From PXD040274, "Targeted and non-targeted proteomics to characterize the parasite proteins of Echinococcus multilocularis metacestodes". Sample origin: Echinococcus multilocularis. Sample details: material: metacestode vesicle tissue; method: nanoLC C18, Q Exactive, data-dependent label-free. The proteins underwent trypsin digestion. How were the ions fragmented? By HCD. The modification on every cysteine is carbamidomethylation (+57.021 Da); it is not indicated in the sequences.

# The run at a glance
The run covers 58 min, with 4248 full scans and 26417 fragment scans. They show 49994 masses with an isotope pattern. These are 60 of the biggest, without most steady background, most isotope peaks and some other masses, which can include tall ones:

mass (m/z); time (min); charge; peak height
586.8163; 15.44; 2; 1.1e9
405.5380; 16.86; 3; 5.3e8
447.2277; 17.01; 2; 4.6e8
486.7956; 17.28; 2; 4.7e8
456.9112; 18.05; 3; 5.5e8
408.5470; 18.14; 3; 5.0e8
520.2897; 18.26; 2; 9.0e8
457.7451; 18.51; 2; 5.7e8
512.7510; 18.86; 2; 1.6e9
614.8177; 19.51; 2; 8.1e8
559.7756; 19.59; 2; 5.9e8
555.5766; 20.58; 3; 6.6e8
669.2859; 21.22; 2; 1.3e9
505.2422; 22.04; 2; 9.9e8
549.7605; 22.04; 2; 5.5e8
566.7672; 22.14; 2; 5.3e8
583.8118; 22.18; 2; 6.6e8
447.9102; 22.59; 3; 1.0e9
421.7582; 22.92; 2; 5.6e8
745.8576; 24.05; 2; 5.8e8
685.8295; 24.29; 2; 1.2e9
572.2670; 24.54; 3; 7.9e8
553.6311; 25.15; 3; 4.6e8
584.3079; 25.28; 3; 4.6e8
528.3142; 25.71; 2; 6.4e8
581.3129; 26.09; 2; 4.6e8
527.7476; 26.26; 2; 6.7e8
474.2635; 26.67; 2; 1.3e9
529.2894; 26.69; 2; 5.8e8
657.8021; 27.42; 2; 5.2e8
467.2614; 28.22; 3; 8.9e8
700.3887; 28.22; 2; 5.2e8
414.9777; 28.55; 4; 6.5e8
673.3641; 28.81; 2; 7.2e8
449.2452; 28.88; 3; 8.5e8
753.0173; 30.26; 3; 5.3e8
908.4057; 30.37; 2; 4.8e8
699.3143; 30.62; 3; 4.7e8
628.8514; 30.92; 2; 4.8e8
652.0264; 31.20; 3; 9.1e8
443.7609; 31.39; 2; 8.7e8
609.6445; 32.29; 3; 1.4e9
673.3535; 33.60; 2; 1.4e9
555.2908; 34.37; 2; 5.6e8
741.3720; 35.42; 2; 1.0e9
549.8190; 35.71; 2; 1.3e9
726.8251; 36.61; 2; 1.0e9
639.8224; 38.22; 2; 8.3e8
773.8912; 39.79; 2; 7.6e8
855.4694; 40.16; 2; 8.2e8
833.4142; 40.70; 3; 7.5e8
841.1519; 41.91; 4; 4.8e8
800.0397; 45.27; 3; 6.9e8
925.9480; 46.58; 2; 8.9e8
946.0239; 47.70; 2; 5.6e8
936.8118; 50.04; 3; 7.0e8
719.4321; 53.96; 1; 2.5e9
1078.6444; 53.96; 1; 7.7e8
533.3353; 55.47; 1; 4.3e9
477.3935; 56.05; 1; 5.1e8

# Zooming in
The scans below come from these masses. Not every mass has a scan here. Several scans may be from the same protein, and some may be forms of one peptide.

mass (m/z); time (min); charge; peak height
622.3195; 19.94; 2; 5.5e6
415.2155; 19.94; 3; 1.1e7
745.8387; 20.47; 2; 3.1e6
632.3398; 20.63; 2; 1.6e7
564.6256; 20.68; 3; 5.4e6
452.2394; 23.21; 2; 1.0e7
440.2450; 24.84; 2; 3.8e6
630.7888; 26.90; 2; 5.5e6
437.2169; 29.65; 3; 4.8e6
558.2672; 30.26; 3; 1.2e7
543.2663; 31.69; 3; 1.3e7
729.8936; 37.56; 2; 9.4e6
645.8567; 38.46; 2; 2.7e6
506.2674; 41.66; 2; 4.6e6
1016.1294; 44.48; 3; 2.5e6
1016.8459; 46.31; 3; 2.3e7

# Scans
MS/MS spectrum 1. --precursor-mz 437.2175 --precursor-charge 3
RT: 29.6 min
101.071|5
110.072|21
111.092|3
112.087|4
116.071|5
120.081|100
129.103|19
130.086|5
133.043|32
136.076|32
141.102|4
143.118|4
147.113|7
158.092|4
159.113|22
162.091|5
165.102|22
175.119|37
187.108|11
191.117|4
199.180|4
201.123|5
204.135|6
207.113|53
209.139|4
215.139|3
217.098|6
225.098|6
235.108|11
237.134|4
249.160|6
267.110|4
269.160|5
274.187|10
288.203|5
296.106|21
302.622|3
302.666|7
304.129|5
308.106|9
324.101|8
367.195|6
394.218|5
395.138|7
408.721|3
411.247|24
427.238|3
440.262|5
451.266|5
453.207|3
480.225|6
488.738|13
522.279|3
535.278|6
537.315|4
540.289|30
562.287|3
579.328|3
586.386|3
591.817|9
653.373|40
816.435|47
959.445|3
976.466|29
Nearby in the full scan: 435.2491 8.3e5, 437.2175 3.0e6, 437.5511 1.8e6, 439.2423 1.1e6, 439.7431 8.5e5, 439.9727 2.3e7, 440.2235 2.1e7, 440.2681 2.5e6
Top hit: VSFCYLEHVR
Certainty: secure, 99%
Competing matches: none
Protein: Innexin (inx, A0A068Y4N3)
Identified fragments: 110.072 Imm-H | 112.087 Imm-R-NH3 | 120.081 Imm-F | 133.043 Imm-C(cam) | 136.076 Imm-Y | 158.092 y1-NH3 | 159.113 a2 | 175.119 y1 | 187.108 b2 | 207.113 internal SF-CO | 209.139 internal HV-CO | 217.098 internal SF-H2O | 235.108 internal SF | 237.134 internal HV | 267.110 internal EH | 274.187 y2 | 296.106 internal CY-CO | 308.106 internal FC | 324.101 internal CY | 394.218 y3-NH3 | 395.138 internal SFC | 408.721 y6^2 | 411.247 y3 | 480.225 y7-NH3^2 | 488.738 y7^2 | 522.279 y4-H2O | 540.289 y4 | 653.373 y5 | 816.435 y6 | 959.445 y7-NH3 | 976.466 y7

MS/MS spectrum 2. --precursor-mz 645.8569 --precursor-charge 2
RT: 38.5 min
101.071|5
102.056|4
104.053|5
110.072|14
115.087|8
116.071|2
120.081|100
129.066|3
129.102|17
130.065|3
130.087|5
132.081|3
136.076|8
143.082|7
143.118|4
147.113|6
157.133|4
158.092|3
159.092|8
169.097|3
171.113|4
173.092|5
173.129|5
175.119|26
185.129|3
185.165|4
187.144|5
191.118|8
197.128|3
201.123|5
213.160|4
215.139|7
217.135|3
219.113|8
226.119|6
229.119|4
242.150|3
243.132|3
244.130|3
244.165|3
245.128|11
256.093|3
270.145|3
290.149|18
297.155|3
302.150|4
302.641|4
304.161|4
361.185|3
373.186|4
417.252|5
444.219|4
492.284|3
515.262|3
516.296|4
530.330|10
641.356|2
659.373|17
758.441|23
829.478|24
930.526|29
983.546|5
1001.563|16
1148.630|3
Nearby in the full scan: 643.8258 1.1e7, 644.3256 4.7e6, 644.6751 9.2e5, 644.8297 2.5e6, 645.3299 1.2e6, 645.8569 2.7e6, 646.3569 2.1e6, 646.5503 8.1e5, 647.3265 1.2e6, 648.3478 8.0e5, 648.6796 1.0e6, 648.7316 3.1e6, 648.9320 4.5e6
Top hit: AAFATAVELIER
Certainty: secure, 99%
Competing matches: none
Protein: Niemann Pick C1 protein (EmuJ_001107950, A0A068YFG4)
Identified fragments: 102.056 Imm-E | 115.087 a2 | 120.081 Imm-F | 143.082 b2 | 143.118 internal AV-CO | 158.092 y1-NH3 | 171.113 internal AV | 173.092 internal AT | 175.119 y1 | 191.118 internal AF-CO | 201.123 internal VE-CO | 215.139 internal EL-CO | 219.113 internal AF | 226.119 internal ATA-H2O | 229.119 internal VE | 243.132 internal EL | 244.130 internal ATA | 290.149 b3 | 304.161 y2 | 361.185 b4 | 444.219 b5-H2O | 492.284 y9-H2O^2 | 515.262 b6-H2O | 530.330 y4 | 641.356 y5-H2O | 659.373 y5 | 758.441 y6 | 829.478 y7 | 930.526 y8 | 983.546 y9-H2O | 1001.563 y9 | 1148.630 y10

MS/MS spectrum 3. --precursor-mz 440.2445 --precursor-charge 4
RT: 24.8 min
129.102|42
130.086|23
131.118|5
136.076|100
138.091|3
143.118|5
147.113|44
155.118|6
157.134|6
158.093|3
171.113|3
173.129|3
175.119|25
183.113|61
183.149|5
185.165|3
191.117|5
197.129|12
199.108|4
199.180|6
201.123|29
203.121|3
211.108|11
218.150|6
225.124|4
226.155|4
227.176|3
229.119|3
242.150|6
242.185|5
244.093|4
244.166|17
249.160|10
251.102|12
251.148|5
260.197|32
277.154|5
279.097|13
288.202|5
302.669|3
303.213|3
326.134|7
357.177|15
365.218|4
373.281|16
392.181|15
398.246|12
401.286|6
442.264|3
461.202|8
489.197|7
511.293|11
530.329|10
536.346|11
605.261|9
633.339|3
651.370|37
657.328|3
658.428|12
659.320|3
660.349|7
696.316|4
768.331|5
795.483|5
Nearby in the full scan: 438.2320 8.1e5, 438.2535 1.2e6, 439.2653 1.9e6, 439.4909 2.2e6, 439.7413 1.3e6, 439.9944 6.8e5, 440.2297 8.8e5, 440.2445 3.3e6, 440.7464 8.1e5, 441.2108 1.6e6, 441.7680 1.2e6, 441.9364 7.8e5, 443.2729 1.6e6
Top hit: LQDIYTPEHKEILR as its M+3 isotope
Certainty: secure, 99%
Competing matches: none
Protein: Innexin (inx, A0A068Y4N3)
Identified fragments: 136.076 Imm-Y | 158.093 y1-NH3 | 175.119 y1 | 225.124 b2-NH3 | 242.150 b2 | 288.202 y2 | 357.177 b3 | 392.181 internal DIY | 398.246 y6^2 | 401.286 y3 | 511.293 y8^2 | 530.329 y4 | 658.428 y5 | 795.483 y6

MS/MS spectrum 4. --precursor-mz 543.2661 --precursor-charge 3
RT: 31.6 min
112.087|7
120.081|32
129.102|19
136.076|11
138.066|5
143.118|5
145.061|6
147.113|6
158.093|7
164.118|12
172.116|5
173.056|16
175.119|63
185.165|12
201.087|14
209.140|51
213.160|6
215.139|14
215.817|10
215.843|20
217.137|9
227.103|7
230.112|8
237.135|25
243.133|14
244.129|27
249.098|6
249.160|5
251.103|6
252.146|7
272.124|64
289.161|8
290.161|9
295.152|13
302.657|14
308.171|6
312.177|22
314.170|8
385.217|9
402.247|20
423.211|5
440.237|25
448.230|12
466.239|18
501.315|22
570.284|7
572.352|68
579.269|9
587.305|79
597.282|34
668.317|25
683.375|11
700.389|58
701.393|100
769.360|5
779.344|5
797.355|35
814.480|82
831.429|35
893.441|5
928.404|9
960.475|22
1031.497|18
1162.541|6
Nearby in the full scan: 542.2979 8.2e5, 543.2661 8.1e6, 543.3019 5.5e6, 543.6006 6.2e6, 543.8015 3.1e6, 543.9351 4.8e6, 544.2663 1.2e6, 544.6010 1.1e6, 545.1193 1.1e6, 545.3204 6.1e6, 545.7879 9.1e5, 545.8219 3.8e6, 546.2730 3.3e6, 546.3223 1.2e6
Top hit: HVAGTMAEMLFQHR
Certainty: secure, 99%
Competing matches: none
Protein: Innexin (inx, A0A068Y4N3)
Identified fragments: 112.087 Imm-R-NH3 | 120.081 Imm-F | 158.093 y1-NH3 | 175.119 y1 | 201.087 internal AE | 209.140 a2 | 230.112 internal AGT | 237.135 b2 | 290.161 b3-H2O | 295.152 y2-NH3 | 308.171 b3 | 312.177 y2 | 423.211 y3-NH3 | 440.237 y3 | 448.230 b5-H2O | 466.239 b5 | 570.284 y4-NH3 | 579.269 b6-H2O | 587.305 y4 | 597.282 b6 | 668.317 b7 | 700.389 y5 | 769.360 a8 | 779.344 b8-H2O | 797.355 b8 | 831.429 y6 | 928.404 b9 | 960.475 y7 | 1031.497 y8 | 1162.541 y9

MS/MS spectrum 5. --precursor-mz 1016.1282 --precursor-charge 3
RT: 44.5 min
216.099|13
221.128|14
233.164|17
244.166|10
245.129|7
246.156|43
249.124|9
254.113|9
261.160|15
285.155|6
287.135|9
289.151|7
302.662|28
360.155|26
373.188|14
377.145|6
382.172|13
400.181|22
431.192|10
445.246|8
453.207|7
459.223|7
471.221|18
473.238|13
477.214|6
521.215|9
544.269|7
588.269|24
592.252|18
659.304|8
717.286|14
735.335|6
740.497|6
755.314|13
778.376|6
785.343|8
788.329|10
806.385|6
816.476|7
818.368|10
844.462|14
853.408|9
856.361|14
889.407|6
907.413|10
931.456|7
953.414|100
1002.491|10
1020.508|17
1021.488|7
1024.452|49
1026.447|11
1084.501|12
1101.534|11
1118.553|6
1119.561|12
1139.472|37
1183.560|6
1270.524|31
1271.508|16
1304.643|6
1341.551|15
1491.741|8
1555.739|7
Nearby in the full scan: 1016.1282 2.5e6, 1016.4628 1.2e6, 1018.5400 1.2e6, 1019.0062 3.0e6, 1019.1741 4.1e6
Top hit: APFDIDFTLVGQPSSQAMDAPTYACDAR as its M+2 isotope
Certainty: favoured, 70%
Competing matches: APFDIDFTLVGQPSSQ(deam)AMDAPTYACDAR as its M+1 isotope - outside chance, 25%
Protein: Niemann Pick C1 protein (EmuJ_001107950, A0A068YFG4)
Identified fragments, taking the likeliest candidate: 216.099 internal SQ | 221.128 internal FT-CO | 245.129 internal PF | 246.156 y2 | 249.124 internal FT | 285.155 internal VGQ | 287.135 internal SQA | 360.155 internal PFD | 400.181 internal QPSS | 431.192 b4 | 471.221 internal PSSQA | 473.238 internal PFDI | 477.214 y8^2 | 521.215 y4 | 544.269 b5 | 588.269 internal PFDID | 592.252 y5 | 659.304 b6 | 735.335 internal PFDIDF | 755.314 y6 | 778.376 a7 | 806.385 b7 | 856.361 y7 | 889.407 b8-H2O | 907.413 b8 | 953.414 y8 | 1002.491 b9-H2O | 1020.508 b9 | 1024.452 y9 | 1119.561 b10 | 1139.472 y10 | 1270.524 y11 | 1304.643 b12 | 1341.551 y12

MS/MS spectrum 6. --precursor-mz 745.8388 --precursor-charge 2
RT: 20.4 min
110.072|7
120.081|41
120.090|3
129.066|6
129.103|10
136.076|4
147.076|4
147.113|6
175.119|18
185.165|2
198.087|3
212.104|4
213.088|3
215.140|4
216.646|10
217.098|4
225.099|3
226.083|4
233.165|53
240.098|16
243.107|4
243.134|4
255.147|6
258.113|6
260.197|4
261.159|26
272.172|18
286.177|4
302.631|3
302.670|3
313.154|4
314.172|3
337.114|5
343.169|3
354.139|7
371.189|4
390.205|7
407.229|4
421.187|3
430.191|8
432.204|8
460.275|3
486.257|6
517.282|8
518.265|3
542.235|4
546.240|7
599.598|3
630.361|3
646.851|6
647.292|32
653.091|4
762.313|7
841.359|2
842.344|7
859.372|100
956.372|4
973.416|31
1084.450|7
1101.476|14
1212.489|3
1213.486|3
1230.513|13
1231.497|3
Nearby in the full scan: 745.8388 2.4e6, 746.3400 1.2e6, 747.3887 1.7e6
Top hit: FLEQNPDTNCPR
Certainty: secure, 99%
Competing matches: none
Protein: Niemann Pick C1 protein (EmuJ_001107950, A0A068YFG4)
Identified fragments: 120.081 Imm-F | 175.119 y1 | 212.104 internal NP | 213.088 internal PD | 215.140 internal LE-CO | 233.165 a2 | 243.107 internal QN | 243.134 internal LE | 255.147 y2-NH3 | 261.159 b2 | 272.172 y2 | 390.205 b3 | 421.187 y7-H2O^2 | 430.191 y7^2 | 432.204 y3 | 518.265 b4 | 542.235 y9-H2O^2 | 546.240 y4 | 647.292 y5 | 762.313 y6 | 841.359 y7-H2O | 842.344 y7-NH3 | 859.372 y7 | 973.416 y8 | 1084.450 y9-NH3 | 1101.476 y9 | 1213.486 y10-NH3 | 1230.513 y10

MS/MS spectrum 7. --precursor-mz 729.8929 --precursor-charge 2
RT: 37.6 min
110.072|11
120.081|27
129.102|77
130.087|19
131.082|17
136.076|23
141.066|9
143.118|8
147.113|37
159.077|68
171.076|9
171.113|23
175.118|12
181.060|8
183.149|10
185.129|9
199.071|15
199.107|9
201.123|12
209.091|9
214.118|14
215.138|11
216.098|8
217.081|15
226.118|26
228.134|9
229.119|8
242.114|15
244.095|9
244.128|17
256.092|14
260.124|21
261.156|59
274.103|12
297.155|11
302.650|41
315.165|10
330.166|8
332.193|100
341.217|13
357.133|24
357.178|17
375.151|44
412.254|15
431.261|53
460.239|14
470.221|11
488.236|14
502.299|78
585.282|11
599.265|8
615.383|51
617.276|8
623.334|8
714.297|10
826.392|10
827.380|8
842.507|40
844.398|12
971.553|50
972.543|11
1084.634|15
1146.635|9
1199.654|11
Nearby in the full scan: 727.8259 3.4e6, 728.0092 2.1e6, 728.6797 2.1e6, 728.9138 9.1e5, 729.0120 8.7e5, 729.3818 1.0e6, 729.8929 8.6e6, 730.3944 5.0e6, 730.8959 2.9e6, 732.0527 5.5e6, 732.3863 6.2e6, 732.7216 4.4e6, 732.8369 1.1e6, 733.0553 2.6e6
Top hit: TGTDLENLIAVANK
Certainty: secure, 99%
Competing matches: none
Protein: Innexin (inx, A0A068Y4N3)
Identified fragments: 129.102 y1-H2O | 130.087 y1-NH3 | 131.082 a2 | 141.066 b2-H2O | 143.118 internal AV-CO | 147.113 y1 | 159.077 b2 | 171.113 internal AV | 185.129 internal IA | 199.071 internal TD-H2O | 201.123 internal DL-CO | 217.081 internal TD | 228.134 internal NL | 229.119 internal DL | 242.114 b3-H2O | 244.128 y2-NH3 | 256.092 internal GTD-H2O | 260.124 b3 | 261.156 y2 | 274.103 internal GTD | 315.165 y3-NH3 | 330.166 internal TDL | 332.193 y3 | 341.217 internal NLI | 357.178 internal LEN | 375.151 b4 | 412.254 internal NLIA | 431.261 y4 | 460.239 a5 | 470.221 b5-H2O | 488.236 b5 | 502.299 y5 | 599.265 b6-H2O | 615.383 y6 | 617.276 b6 | 714.297 b7-NH3 | 826.392 b8-H2O | 827.380 b8-NH3 | 842.507 y8 | 844.398 b8 | 971.553 y9 | 1084.634 y10 | 1199.654 y11

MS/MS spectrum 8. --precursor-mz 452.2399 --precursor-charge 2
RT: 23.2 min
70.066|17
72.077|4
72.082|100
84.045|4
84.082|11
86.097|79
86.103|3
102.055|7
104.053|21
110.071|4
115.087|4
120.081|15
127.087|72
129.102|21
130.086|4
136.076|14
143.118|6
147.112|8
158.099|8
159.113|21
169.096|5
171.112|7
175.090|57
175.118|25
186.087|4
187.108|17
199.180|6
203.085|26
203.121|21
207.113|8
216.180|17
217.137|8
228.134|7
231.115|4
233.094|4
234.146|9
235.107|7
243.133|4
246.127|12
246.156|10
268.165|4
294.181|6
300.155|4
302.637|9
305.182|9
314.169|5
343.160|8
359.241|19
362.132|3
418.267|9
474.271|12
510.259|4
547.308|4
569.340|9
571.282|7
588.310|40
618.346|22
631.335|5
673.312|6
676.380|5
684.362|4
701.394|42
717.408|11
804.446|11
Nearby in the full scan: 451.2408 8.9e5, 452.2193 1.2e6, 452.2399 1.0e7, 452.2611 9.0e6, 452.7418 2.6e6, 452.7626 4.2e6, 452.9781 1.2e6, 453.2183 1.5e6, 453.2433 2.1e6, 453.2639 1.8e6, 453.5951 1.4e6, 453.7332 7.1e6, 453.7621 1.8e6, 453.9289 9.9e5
Top hit: AMLNDIAR
Certainty: secure, 99%
Competing matches: none
Protein: Innexin (inx, A0A068Y4N3)
Identified fragments: 86.097 Imm-L/I | 104.053 Imm-M | 175.090 a2 | 175.118 y1 | 203.085 b2 | 246.156 y2 | 300.155 internal DIA | 343.160 internal LND | 359.241 y3 | 474.271 y4 | 571.282 y5-NH3 | 588.310 y5 | 684.362 y6-NH3 | 701.394 y6
Probable second peptide in the scan: VSVAELASK/2 at m/z 452.26, with 147.112 y1 | 187.108 b2 | 234.146 y2 | 305.182 y3 | 418.267 y4 | 547.308 y5 | 618.346 y6 | 804.446 y8

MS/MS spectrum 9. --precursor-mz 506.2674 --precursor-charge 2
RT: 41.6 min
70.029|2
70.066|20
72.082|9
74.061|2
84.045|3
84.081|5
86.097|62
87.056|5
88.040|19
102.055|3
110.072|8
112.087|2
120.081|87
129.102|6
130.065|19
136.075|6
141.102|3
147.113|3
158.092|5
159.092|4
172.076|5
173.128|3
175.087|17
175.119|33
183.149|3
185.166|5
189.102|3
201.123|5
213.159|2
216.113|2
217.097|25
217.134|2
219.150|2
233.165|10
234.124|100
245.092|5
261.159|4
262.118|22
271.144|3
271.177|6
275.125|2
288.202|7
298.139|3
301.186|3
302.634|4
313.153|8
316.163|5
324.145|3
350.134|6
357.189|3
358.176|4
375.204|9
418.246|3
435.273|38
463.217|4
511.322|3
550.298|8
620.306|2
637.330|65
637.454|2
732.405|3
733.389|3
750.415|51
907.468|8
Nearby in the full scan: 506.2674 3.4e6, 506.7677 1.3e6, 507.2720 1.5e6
Top hit: NFISDFLR
Certainty: secure, 99%
Competing matches: none
Protein: Innexin (inx, A0A068Y4N3)
Identified fragments: 86.097 Imm-L/I | 87.056 a1 | 88.040 Imm-D | 112.087 Imm-R-NH3 | 120.081 Imm-F | 158.092 y1-NH3 | 173.128 internal IS-CO | 175.119 y1 | 201.123 internal IS | 233.165 internal FI-CO | 234.124 a2 | 245.092 b2-NH3 | 261.159 internal FI | 262.118 b2 | 271.177 y2-NH3 | 288.202 y2 | 350.134 internal SDF | 357.189 b3-H2O | 358.176 b3-NH3 | 375.204 b3 | 418.246 y3-NH3 | 435.273 y3 | 463.217 internal FISD | 550.298 y4 | 620.306 y5-NH3 | 637.330 y5 | 732.405 y6-H2O | 733.389 y6-NH3 | 750.415 y6

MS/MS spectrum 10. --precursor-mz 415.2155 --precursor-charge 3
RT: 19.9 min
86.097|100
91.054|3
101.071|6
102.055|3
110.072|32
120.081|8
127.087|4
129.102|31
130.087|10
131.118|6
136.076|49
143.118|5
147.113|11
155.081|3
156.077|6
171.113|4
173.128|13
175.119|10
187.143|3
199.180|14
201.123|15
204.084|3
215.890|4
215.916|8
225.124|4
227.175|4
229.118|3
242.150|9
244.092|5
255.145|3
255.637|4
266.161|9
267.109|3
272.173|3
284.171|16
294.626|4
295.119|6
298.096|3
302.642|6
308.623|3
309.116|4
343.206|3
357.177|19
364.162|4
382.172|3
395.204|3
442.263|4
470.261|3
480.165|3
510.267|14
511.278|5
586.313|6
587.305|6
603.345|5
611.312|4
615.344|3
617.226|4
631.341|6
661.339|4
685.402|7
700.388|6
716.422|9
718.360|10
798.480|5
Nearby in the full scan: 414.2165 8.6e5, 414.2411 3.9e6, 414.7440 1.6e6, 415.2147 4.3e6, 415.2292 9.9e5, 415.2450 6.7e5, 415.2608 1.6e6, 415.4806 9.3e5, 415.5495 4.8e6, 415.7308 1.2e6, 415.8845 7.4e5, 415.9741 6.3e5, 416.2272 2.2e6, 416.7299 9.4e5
Top hit: LQDIYTPEHK
Certainty: secure, 99%
Competing matches: none
Protein: Innexin (inx, A0A068Y4N3)
Identified fragments: 86.097 Imm-L/I | 101.071 Imm-Q | 102.055 Imm-E | 110.072 Imm-H | 129.102 y1-H2O | 130.087 y1-NH3 | 136.076 Imm-Y | 147.113 y1 | 201.123 internal DI-CO | 225.124 b2-NH3 | 229.118 internal DI | 242.150 b2 | 244.092 internal QD | 255.637 y4^2 | 266.161 y2-H2O | 267.109 internal EH | 284.171 y2 | 357.177 b3 | 364.162 internal PEH | 395.204 y3-H2O | 442.263 a4 | 470.261 b4 | 510.267 y4 | 611.312 y5

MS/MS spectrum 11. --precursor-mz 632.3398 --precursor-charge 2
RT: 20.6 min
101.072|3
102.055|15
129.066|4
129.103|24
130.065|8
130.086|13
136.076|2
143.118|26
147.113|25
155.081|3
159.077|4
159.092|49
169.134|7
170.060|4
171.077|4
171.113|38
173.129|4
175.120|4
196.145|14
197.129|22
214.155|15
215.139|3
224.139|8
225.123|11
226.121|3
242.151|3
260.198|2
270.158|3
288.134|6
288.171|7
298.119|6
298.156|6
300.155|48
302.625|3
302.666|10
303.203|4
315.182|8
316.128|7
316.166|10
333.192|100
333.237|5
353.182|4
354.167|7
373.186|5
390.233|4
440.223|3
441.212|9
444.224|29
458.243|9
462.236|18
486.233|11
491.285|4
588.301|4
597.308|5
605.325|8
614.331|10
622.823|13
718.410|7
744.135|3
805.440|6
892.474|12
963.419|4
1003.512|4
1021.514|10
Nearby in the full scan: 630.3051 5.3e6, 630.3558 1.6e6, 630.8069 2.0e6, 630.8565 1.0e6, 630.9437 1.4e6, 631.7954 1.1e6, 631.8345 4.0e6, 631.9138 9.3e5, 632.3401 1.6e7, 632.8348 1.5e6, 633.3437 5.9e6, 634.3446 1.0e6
Top hit: unidentified

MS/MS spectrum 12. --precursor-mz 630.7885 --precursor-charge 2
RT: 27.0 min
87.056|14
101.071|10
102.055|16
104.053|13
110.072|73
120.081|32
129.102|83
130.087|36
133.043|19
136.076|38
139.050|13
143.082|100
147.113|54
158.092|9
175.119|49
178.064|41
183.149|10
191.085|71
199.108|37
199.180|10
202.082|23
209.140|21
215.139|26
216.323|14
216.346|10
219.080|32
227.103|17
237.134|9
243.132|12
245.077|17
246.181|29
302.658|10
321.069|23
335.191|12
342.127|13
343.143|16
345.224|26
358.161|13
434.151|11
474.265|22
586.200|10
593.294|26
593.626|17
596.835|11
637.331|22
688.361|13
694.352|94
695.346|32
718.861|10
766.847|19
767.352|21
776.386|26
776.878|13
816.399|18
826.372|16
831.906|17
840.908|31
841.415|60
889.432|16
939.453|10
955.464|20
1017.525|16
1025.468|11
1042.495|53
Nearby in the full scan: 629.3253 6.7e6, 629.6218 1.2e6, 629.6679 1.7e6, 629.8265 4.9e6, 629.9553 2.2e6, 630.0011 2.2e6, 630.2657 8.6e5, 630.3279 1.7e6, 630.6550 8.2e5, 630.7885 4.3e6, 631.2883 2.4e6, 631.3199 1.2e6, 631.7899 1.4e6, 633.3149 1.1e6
Top hit: SMSNFGYEVAR
Certainty: secure, 99%
Competing matches: none
Protein: Innexin (inx, A0A068Y4N3)
Identified fragments: 87.056 Imm-N | 102.055 Imm-E | 104.053 Imm-M | 120.081 Imm-F | 136.076 Imm-Y | 158.092 y1-NH3 | 175.119 y1 | 191.085 a2 | 219.080 b2 | 345.224 y3 | 474.265 y4 | 637.331 y5 | 694.352 y6 | 841.415 y7 | 955.464 y8 | 1025.468 y9-NH3 | 1042.495 y9

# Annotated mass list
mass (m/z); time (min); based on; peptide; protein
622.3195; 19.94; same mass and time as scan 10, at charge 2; LQDIYTPEHK; inx
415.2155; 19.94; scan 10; LQDIYTPEHK; inx
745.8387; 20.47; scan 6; FLEQNPDTNCPR; Niemann Pick C1 protein (A0A068YFG4)
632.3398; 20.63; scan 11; no label; -
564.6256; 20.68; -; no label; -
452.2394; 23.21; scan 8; AMLNDIAR; inx
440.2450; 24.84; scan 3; LQDIYTPEHKEILR as its M+3 isotope; inx
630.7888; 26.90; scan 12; SMSNFGYEVAR; inx
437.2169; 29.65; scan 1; VSFCYLEHVR; inx
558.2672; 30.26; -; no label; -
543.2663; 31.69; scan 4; HVAGTMAEMLFQHR; inx
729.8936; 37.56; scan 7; TGTDLENLIAVANK; inx
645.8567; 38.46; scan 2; AAFATAVELIER; Niemann Pick C1 protein (A0A068YFG4)
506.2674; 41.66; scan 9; NFISDFLR; inx
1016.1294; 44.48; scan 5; APFDIDFTLVGQPSSQAMDAPTYACDAR as its M+2 isotope (uncertain); Niemann Pick C1 protein (A0A068YFG4)
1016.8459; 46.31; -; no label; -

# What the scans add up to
- Scans 1, 3, 4, 7, 8, 9, 10 and 12: 8 peptides of Innexin (inx, A0A068Y4N3). These scans cover residues 137-150, 165-178, 240-250, 267-276, 341-362 and 400-407 of its 482 residues.
- Scans 2, 5 and 6: 3 peptides of Niemann Pick C1 protein (EmuJ_001107950, A0A068YFG4). These scans cover residues 198-225, 1051-1062 and 1066-1077 of its 1366 residues.